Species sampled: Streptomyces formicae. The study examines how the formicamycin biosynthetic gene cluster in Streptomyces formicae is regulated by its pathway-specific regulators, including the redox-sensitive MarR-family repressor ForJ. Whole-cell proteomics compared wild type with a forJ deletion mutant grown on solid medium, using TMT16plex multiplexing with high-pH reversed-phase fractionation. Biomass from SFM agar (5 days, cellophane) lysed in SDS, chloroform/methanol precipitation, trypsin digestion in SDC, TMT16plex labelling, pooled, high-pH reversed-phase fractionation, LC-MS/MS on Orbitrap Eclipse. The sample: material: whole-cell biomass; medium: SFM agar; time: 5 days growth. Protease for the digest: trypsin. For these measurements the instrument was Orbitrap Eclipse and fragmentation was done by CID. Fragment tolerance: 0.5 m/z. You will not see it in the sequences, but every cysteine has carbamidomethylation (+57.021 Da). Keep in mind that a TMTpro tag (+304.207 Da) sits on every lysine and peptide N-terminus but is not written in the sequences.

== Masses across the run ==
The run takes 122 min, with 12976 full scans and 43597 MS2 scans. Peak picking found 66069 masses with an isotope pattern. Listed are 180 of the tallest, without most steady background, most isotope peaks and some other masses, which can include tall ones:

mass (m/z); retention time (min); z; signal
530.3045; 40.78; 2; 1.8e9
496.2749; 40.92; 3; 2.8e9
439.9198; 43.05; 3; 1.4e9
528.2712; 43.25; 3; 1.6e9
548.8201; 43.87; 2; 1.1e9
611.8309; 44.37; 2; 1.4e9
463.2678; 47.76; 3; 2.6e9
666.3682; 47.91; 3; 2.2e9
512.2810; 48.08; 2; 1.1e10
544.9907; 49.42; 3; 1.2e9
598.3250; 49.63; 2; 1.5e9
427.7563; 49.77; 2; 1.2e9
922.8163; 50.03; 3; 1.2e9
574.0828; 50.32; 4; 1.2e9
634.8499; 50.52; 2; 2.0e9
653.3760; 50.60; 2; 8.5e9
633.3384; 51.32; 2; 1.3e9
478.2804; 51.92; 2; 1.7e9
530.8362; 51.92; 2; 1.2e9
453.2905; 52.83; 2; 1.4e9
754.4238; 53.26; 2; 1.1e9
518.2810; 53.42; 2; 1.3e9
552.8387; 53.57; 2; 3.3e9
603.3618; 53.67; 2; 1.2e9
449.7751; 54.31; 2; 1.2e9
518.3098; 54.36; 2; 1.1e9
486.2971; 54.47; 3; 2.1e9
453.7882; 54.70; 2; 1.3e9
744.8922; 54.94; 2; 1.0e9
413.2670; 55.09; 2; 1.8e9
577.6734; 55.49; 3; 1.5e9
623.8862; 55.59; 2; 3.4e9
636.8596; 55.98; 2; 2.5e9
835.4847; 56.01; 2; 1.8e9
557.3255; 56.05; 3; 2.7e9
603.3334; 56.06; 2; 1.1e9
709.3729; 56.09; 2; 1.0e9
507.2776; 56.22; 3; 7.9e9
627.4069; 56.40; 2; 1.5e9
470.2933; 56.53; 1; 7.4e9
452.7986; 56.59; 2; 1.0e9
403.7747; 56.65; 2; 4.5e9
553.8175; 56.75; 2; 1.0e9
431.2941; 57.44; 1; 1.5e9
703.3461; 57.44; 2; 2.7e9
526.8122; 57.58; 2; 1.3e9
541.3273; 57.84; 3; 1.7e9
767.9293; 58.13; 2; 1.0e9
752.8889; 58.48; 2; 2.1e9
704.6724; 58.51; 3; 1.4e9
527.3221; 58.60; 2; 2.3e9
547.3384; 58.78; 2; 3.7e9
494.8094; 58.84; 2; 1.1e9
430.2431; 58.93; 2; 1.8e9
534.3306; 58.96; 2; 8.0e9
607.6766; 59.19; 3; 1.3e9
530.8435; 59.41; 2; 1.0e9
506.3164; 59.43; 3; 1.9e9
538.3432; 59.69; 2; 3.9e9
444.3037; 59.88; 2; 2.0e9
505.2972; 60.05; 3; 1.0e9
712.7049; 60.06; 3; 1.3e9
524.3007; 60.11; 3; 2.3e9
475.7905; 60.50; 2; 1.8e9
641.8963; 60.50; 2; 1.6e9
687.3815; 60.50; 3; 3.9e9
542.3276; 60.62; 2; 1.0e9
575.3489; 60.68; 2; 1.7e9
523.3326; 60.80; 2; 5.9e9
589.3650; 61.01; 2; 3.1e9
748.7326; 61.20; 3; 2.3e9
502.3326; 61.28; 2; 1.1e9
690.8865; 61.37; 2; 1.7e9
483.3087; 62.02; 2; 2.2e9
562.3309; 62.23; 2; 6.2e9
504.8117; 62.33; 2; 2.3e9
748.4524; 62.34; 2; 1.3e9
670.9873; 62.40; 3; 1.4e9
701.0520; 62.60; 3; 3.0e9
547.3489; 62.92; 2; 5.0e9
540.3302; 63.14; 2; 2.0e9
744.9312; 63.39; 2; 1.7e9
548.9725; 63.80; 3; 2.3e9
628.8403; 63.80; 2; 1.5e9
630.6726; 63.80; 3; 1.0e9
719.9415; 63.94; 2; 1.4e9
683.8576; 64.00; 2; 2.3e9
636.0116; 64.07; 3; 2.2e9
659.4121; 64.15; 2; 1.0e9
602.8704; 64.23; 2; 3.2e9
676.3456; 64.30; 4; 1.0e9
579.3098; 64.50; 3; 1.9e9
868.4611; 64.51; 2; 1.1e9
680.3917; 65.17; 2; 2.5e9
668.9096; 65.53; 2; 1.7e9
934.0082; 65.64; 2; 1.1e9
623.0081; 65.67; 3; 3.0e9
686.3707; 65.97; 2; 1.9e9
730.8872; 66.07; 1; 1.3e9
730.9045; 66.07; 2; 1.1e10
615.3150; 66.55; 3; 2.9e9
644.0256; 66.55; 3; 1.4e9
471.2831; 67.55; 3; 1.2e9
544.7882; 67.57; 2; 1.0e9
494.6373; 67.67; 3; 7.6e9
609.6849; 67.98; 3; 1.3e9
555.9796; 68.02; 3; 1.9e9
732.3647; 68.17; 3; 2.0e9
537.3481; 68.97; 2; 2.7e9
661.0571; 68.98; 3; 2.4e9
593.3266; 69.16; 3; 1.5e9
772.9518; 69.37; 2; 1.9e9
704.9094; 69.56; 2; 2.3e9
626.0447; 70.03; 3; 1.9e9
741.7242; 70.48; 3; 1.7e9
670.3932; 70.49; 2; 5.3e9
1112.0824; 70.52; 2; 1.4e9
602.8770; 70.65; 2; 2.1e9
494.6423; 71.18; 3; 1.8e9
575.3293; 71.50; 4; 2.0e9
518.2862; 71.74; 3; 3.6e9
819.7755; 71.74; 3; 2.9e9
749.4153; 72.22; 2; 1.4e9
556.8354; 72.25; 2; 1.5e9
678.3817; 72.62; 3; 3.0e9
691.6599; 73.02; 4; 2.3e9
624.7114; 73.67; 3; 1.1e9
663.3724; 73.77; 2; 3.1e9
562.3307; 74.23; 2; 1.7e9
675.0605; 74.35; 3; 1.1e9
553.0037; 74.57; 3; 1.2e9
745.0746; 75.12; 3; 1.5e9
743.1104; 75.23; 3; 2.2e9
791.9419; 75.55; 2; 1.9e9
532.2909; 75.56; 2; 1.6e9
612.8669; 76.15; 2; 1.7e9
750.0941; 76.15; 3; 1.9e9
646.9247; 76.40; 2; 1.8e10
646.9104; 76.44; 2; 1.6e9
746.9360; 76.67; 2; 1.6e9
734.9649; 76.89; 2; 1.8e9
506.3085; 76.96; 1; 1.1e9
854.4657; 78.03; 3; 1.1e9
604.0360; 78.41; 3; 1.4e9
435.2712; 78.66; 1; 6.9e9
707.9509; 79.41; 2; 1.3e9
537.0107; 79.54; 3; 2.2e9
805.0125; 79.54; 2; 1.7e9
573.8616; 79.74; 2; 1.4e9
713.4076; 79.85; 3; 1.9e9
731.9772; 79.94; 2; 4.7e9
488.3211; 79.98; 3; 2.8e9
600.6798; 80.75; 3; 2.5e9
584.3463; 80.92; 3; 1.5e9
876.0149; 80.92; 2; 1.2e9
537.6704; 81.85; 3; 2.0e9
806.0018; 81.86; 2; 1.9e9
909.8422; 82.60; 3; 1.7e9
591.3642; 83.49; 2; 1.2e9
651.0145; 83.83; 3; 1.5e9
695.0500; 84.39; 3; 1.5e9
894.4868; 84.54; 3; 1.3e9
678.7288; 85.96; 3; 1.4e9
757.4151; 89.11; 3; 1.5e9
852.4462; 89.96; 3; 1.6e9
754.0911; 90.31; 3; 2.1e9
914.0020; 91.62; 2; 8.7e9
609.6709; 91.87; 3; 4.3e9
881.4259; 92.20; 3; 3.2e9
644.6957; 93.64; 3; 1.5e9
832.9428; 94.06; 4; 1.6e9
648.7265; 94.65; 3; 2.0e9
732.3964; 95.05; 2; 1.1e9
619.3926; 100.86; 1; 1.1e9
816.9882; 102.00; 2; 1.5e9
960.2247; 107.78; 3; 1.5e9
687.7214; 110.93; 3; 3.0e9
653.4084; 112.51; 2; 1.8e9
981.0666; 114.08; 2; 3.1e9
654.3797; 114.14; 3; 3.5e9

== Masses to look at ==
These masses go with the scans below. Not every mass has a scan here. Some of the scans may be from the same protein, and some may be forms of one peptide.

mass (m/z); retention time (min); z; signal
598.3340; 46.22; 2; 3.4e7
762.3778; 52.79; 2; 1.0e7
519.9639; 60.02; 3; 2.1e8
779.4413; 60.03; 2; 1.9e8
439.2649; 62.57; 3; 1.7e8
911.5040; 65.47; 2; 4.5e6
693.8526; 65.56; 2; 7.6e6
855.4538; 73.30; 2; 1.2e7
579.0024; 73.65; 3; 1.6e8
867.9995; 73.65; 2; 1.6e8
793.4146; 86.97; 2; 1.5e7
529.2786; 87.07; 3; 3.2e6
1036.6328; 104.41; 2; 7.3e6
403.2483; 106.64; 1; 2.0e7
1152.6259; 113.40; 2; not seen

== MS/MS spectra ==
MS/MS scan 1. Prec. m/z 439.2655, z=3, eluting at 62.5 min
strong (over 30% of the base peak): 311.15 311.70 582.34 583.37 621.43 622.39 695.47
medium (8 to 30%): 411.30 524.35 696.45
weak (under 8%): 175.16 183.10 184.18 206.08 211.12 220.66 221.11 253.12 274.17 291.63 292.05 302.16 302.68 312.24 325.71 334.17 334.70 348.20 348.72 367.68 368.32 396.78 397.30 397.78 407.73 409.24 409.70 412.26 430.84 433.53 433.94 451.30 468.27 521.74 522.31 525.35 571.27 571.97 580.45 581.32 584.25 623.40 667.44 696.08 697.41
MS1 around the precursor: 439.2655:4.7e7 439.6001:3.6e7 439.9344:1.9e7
Candidates, best first:
1. YNIPIHVR (very strong, 99%)
Source protein: Aspartokinase (KY5_4287, A0A291QCX7)
Annotated peaks:
- 621.43: y5
- 582.34: b2
- 311.15: y5(2+)
- 695.47: b3
- 583.37: b2 13C
- 411.30: y3
- 524.35: y4
- 468.27: b1
- 412.26: y3 13C
- 396.78: b4(2+)
- 525.35: y4 13C
- 521.74: b6(2+)
- 274.17: y2

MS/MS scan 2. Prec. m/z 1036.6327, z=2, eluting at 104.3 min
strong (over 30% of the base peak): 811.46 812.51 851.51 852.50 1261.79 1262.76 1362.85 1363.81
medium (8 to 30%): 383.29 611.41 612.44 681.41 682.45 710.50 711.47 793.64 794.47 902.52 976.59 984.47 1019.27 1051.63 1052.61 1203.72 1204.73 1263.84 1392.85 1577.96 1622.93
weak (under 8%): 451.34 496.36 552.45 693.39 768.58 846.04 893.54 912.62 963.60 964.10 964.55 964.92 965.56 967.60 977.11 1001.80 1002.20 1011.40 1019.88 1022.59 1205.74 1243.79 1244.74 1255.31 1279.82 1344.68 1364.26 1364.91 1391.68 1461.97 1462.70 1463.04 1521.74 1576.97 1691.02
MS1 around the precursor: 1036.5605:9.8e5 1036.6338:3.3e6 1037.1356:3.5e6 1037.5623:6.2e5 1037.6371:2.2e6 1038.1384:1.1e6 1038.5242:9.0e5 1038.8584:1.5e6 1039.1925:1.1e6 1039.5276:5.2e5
Candidates, best first: unidentified

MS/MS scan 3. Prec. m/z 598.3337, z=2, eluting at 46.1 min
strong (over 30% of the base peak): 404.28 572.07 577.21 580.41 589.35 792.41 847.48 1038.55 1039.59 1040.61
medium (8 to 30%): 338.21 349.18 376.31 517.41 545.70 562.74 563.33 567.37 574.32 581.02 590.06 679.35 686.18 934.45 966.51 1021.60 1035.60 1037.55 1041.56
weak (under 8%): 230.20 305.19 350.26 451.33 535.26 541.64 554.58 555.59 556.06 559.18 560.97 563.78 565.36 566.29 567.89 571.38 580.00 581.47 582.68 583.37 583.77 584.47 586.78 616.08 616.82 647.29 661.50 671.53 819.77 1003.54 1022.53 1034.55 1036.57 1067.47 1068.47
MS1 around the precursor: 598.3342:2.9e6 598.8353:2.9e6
Candidates, best first:
1. VLGSGESSR (very strong, 99%)
Source protein: Zinc protease (KY5_5973, A0A291QH06)
Annotated peaks:
- 589.35: parent-H2O(2+)
- 792.41: y8
- 847.48: b6
- 404.28: b1
- 349.18: y3
- 679.35: y7
- 517.41: b2
- 574.32: b3
- 1021.60: b8
- 934.45: b7
- 376.31: a1
- 535.26: y5
- 661.50: b4
- 350.26: y3 13C
- 1022.53: b8 13C
- 1003.54: b8-H2O

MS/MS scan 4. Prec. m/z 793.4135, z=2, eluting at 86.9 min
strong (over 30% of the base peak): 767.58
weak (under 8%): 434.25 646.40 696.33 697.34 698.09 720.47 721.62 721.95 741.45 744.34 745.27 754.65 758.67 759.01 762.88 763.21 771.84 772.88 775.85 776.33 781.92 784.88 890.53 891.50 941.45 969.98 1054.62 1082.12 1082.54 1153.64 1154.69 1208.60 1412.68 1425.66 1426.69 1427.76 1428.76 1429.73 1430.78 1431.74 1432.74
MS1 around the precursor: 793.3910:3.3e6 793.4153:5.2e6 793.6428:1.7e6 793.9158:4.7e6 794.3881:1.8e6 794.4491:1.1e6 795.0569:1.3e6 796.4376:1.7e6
Candidates, best first:
1. EFDMLLTAGER (strong, 90%)
Source protein: Aspartokinase (KY5_4287, A0A291QCX7)
Annotated peaks:
- 696.33: b3
- 890.53: y8
- 697.34: b3 13C

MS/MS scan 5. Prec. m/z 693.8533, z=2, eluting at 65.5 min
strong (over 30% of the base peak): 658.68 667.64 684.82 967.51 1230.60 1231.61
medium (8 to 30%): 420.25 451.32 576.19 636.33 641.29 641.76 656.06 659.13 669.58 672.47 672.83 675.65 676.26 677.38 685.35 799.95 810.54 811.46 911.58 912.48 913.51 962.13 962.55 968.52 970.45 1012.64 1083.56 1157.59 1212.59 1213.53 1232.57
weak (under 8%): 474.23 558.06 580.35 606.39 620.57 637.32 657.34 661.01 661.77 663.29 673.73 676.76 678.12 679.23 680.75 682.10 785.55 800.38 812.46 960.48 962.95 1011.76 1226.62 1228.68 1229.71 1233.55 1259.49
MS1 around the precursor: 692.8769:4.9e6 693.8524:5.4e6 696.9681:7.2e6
Candidates, best first: no reliable match

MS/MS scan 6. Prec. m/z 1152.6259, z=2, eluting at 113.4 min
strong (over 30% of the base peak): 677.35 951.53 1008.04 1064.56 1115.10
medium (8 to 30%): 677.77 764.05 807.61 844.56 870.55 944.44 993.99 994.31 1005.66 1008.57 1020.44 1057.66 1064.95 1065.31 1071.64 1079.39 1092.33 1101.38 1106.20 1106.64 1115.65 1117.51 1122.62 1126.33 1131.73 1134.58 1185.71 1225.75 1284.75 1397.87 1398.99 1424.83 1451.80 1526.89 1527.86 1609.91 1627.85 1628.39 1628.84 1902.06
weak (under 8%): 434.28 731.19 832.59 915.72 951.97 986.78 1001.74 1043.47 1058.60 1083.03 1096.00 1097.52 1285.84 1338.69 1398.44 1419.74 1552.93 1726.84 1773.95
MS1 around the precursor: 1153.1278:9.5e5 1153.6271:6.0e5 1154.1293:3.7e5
Candidates, best first:
1. ESGVPGLLQVLESCGALLTG (very strong, 99%)
Source protein: Ribosomal-protein-alanine acetyltransferase (KY5_3833, A0A291QAW8)
Annotated peaks:
- 677.35: b4
- 1284.75: b10
- 1397.87: b11
- 1526.89: b12
- 1627.85: y16
- 1902.06: b16
- 1527.86: b12 13C
- 1020.44: y10
- 944.44: b7
- 1609.91: y16-H2O
- 1185.71: b9
- 1057.66: b8
- 1726.84: y17
- 434.28: b1
- 1773.95: b14
- 1285.84: b10 13C
- 1058.60: b8 13C

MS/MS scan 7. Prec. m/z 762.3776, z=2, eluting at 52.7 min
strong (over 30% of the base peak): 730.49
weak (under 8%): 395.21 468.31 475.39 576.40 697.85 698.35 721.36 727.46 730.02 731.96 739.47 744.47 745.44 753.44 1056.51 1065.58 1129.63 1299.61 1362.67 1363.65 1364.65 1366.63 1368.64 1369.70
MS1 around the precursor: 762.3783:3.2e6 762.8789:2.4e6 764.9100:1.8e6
Candidates, best first:
1. YSAIQM[Oxidation]DGYR (weak, 60%)
Source protein: Cold shock protein CspA (KY5_3670c, A0A291QAV4), if the peptide is right
Annotated peaks:
- 1129.63: b7
- 395.21: y3
- 753.44: parent-H2O(2+)
- 468.31: b1
- 739.47: b4

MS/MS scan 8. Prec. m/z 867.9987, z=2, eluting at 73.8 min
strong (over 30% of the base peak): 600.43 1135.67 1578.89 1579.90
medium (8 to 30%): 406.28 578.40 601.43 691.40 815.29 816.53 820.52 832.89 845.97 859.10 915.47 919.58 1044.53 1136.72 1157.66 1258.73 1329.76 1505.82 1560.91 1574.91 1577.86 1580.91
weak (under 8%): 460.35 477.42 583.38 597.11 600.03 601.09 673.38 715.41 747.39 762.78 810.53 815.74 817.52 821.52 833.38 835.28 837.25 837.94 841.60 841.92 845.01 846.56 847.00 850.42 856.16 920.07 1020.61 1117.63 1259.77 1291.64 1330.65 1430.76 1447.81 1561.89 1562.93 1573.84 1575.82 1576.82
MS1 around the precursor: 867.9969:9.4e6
Candidates, best first:
1. TATLEVTDGVGVIR (very strong, 99%)
Source protein: enoyl-CoA hydratase (KY5_5599, A0A291QGH4)
Annotated peaks:
- 600.43: y6
- 1135.67: b8
- 859.10: parent-H2O(2+)
- 820.52: b5
- 1329.76: y13
- 1258.73: y12
- 919.58: b6
- 1157.66: y11
- 915.47: y9
- 406.28: b1
- 1560.91: b13
- 1136.72: b8 13C
- 816.53: y8
- 691.40: b4
- 578.40: b3
- 1044.53: y10
- 1291.64: b10
- 1117.63: b8-H2O
- 477.42: b2
- 1020.61: b7
- 1447.81: b12
- 1561.89: b13 13C
- 1430.76: b12-NH3
- 715.41: y7
- 1259.77: y12 13C
- 673.38: b4-H2O
- 821.52: b5 13C
- 583.38: y6-NH3
- 817.52: y8 13C

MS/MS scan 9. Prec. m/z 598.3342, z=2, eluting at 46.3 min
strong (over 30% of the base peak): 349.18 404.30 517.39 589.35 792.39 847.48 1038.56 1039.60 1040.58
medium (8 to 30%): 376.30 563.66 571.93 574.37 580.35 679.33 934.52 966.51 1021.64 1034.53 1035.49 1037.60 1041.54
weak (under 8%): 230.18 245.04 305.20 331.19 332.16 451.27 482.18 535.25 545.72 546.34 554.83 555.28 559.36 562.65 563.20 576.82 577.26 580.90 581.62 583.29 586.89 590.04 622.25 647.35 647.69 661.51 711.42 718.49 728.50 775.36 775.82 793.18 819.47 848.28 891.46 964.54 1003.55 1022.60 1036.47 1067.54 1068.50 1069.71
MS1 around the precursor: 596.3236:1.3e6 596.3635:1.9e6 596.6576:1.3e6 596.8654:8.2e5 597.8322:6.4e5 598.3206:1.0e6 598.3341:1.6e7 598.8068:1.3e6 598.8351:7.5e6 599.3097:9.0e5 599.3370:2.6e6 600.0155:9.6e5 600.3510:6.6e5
Same precursor as scan 3 and at about the same time. The peaks in common include that scan's b4, b6, b7, b8, y3, y5, y7 and y8.
Candidates, best first:
1. VLGSGESSR (very strong, 99%)
Source protein: Zinc protease (KY5_5973, A0A291QH06)
Annotated peaks:
- 847.48: b6
- 589.35: parent-H2O(2+)
- 792.39: y8
- 404.30: b1
- 517.39: b2
- 349.18: y3
- 679.33: y7
- 1021.64: b8
- 376.30: a1
- 934.52: b7
- 574.37: b3
- 775.36: y8-NH3
- 661.51: b4
- 546.34: a3
- 718.49: b5
- 332.16: y3-NH3
- 1003.55: b8-H2O
- 535.25: y5
- 1022.60: b8 13C
- 622.25: y6
- 819.47: a6
- 245.04: y2-NH3

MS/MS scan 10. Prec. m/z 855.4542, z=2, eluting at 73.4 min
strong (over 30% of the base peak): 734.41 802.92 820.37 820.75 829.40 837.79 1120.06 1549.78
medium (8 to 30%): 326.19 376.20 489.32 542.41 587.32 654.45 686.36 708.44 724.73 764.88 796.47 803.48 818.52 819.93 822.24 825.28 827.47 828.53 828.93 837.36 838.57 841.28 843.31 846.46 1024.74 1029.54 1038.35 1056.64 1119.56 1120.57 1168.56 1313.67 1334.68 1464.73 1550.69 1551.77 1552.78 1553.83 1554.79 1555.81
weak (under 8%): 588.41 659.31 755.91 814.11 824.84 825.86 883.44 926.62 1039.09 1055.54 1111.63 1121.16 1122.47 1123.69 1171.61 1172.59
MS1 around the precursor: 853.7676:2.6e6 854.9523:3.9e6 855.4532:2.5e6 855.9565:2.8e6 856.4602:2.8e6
Candidates, best first:
1. FVLSTGDVPEDAR (weak, 55%)
Source protein: valine--tRNA ligase (KY5_7018, A0A291QKJ7), if the peptide is right
Annotated peaks:
- 686.36: y6
- 846.46: parent-H2O(2+)
- 1029.54: y10-NH3
- 1024.74: b7
- 587.32: y5
- 841.28: y8-NH3
- 1464.73: b11

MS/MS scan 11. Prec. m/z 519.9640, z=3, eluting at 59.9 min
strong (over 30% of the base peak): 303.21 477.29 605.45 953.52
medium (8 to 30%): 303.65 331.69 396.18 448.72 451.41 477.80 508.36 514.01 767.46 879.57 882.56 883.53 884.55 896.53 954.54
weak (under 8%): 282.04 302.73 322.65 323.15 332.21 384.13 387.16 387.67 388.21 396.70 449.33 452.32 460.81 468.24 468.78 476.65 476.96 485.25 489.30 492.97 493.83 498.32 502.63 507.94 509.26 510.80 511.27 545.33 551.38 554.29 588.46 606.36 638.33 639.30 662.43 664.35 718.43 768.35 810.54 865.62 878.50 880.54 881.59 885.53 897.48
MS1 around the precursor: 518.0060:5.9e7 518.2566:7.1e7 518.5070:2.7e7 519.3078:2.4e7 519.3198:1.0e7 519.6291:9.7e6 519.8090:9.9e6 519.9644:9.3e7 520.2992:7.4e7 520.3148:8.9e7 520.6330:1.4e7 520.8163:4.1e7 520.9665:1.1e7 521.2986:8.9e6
Candidates, best first:
1. SFVEEGPGK (very strong, 99%)
Source protein: enoyl-CoA hydratase (KY5_5599, A0A291QGH4)
Annotated peaks:
- 303.21: y3(2+)
- 477.29: b6(2+)
- 953.52: b6
- 605.45: y3
- 331.69: y4(2+)
- 514.01: parent-H2O(3+)
- 508.36: y2
- 767.46: b4
- 396.18: y5(2+)
- 896.53: b5
- 451.41: y1
- 954.54: b6 13C
- 448.72: b5(2+)
- 638.33: b3
- 554.29: b8(2+)
- 606.36: y3 13C
- 662.43: y4
- 509.26: y2 13C
- 897.48: b5 13C
- 460.81: y6(2+)
- 768.35: b4 13C
- 878.50: b5-H2O
- 639.30: b3 13C
- 452.32: y1 13C

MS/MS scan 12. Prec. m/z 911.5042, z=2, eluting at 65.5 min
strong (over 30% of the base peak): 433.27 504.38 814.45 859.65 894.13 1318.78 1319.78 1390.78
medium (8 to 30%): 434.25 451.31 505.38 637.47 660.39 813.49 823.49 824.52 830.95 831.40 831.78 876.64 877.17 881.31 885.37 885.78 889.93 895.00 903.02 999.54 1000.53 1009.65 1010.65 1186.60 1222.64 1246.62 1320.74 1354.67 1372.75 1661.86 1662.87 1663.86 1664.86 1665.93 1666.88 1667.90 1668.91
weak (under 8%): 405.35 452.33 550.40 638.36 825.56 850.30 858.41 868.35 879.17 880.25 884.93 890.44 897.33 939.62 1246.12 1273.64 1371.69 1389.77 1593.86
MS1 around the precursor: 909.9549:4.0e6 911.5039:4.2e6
Candidates, best first:
1. QAPPDADWSVK (very strong, 99%)
Source protein: Ribosomal-protein-alanine acetyltransferase (KY5_3833, A0A291QAW8)
Annotated peaks:
- 504.38: b2
- 433.27: b1
- 1318.78: y9
- 823.49: y4
- 813.49: b5
- 1009.65: y6
- 999.54: b7
- 451.31: y1
- 505.38: b2 13C
- 1372.75: y10-NH3
- 1354.67: b10-NH3
- 637.47: y3
- 434.25: b1 13C
- 1389.77: y10
- 550.40: y2
- 452.33: y1 13C
- 405.35: a1
- 1371.69: b10

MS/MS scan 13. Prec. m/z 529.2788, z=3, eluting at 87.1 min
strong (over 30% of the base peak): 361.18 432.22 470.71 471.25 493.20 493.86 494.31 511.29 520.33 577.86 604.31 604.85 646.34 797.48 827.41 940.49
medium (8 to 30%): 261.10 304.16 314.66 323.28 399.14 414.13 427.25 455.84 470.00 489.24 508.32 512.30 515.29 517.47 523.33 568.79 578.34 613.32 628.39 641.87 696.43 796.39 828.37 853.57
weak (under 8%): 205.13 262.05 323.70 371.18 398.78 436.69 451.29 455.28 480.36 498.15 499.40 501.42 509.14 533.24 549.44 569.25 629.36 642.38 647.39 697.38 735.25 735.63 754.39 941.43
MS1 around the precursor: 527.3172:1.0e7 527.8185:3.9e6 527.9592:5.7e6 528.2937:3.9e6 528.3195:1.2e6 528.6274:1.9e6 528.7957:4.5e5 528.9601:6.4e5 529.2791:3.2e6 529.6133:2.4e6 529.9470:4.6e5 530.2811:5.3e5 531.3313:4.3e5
Candidates, best first:
1. EFDMLLTAGER (very strong, 99%)
Source protein: Aspartokinase (KY5_4287, A0A291QCX7)
Annotated peaks:
- 470.71: b5(2+)
- 604.31: b8-H2O(2+)
- 361.18: y3
- 577.86: b7(2+)
- 432.22: y4
- 646.34: y6
- 940.49: b5
- 827.41: b4
- 628.39: y6-H2O
- 696.43: b3
- 523.33: parent-H2O(3+)
- 613.32: b8(2+)
- 414.13: y4-H2O or b4(2+)
- 641.87: b9(2+)
- 304.16: y2
- 828.37: b4 13C
- 314.66: y6-H2O(2+)
- 515.29: y5-H2O
- 941.43: b5 13C
- 533.24: y5
- 371.18: y7-H2O(2+)
- 323.70: y6(2+)
- 647.39: y6 13C

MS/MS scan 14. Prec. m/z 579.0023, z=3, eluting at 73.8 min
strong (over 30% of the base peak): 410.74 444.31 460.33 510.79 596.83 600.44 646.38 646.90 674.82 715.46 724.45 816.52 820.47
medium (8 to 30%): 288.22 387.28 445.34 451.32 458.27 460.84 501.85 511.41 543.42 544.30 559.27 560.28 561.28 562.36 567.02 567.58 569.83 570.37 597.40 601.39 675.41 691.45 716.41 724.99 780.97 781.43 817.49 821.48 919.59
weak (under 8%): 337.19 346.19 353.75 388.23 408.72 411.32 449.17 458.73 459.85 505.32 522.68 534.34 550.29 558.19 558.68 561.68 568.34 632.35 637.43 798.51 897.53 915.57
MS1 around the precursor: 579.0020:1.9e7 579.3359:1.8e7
Same neutral mass as scan 8, at another charge and at about the same time. Shared peaks include scan 8's b4, b5, b6, y6, y7, y8 and y9.
Candidates, best first:
1. TATLEVTDGVGVIR (very strong, 99%)
Source protein: enoyl-CoA hydratase (KY5_5599, A0A291QGH4)
Annotated peaks:
- 646.38: b10(2+)
- 444.31: y4
- 510.79: b7(2+)
- 816.52: y8
- 820.47: b5
- 724.45: b12(2+)
- 715.46: y7
- 600.44: y6
- 674.82: b11(2+)
- 596.83: b9(2+)
- 387.28: y3
- 288.22: y2
- 501.85: b7-H2O(2+)
- 543.42: y5
- 780.97: b13(2+)
- 817.49: y8 13C
- 691.45: b4
- 458.27: y9(2+)
- 445.34: y4 13C
- 919.59: b6
- 821.48: b5 13C
- 601.39: y6 13C
- 716.41: y7 13C
- 570.37: y11-H2O(2+)
- 915.57: y9
- 798.51: y8-H2O
- 637.43: b10-H2O(2+)
- 897.53: y9-H2O
- 550.29: a3
- 388.23: y3 13C
- 408.72: y8(2+)

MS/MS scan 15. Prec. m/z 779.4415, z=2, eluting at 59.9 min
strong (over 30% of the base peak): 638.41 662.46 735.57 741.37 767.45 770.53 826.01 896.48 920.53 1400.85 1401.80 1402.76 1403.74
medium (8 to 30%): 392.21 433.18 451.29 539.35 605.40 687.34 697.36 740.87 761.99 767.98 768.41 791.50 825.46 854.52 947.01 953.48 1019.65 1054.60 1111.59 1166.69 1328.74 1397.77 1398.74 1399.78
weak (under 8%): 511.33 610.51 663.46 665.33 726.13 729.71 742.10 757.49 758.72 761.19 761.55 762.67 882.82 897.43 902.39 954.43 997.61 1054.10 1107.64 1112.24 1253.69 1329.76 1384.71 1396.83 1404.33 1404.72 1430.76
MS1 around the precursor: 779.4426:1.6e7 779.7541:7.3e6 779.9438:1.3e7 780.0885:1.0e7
The same neutral mass as scan 11, at another charge and at about the same time. Recurring here: scan 11's b3, b4, b5, b6, y1, y3 and y4.
Candidates, best first:
1. SFVEEGPGK (very strong, 99%)
Source protein: enoyl-CoA hydratase (KY5_5599, A0A291QGH4)
Annotated peaks:
- 662.46: y4
- 896.48: b5
- 770.53: parent-H2O(2+)
- 767.45: b4
- 920.53: y6
- 638.41: b3
- 605.40: y3
- 953.48: b6
- 1166.69: y8
- 791.50: y5
- 451.29: y1
- 1019.65: y7
- 539.35: b2
- 392.21: b1
- 1107.64: b8
- 897.43: b5 13C
- 663.46: y4 13C
- 610.51: a3
- 954.43: b6 13C
- 511.33: a2

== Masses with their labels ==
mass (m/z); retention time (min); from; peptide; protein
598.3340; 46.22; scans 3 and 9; VLGSGESSR; Zinc protease (A0A291QH06)
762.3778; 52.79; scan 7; YSAIQM[Oxidation]DGYR (uncertain); Cold shock protein CspA (A0A291QAV4), if the peptide is right
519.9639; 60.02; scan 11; SFVEEGPGK; enoyl-CoA hydratase (A0A291QGH4)
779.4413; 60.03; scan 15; SFVEEGPGK; enoyl-CoA hydratase (A0A291QGH4)
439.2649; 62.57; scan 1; YNIPIHVR; Aspartokinase (A0A291QCX7)
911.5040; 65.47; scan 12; QAPPDADWSVK; Ribosomal-protein-alanine acetyltransferase (A0A291QAW8)
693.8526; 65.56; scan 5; unknown; -
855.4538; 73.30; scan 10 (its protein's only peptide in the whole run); FVLSTGDVPEDAR (uncertain); valine--tRNA ligase (A0A291QKJ7), if the peptide is right (rests on one peptide)
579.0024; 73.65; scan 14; TATLEVTDGVGVIR; enoyl-CoA hydratase (A0A291QGH4)
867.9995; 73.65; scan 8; TATLEVTDGVGVIR; enoyl-CoA hydratase (A0A291QGH4)
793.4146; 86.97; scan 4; EFDMLLTAGER; Aspartokinase (A0A291QCX7)
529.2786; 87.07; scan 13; EFDMLLTAGER; Aspartokinase (A0A291QCX7)
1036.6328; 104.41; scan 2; unknown; -
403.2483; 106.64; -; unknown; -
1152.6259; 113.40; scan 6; ESGVPGLLQVLESCGALLTG; Ribosomal-protein-alanine acetyltransferase (A0A291QAW8)

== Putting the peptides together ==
- Scans 1, 4 and 13: 2 peptides of Aspartokinase (KY5_4287, A0A291QCX7). These scans cover residues 65-75 and 223-230 of its 423 residues.
- Scans 6 and 12: 2 peptides of Ribosomal-protein-alanine acetyltransferase (KY5_3833, A0A291QAW8). These scans cover residues 26-36 and 94-113 of its 215 residues.
- Scans 8, 11, 14 and 15: 2 peptides of enoyl-CoA hydratase (KY5_5599, A0A291QGH4). These scans cover residues 2-15 and 243-251 of its 255 residues.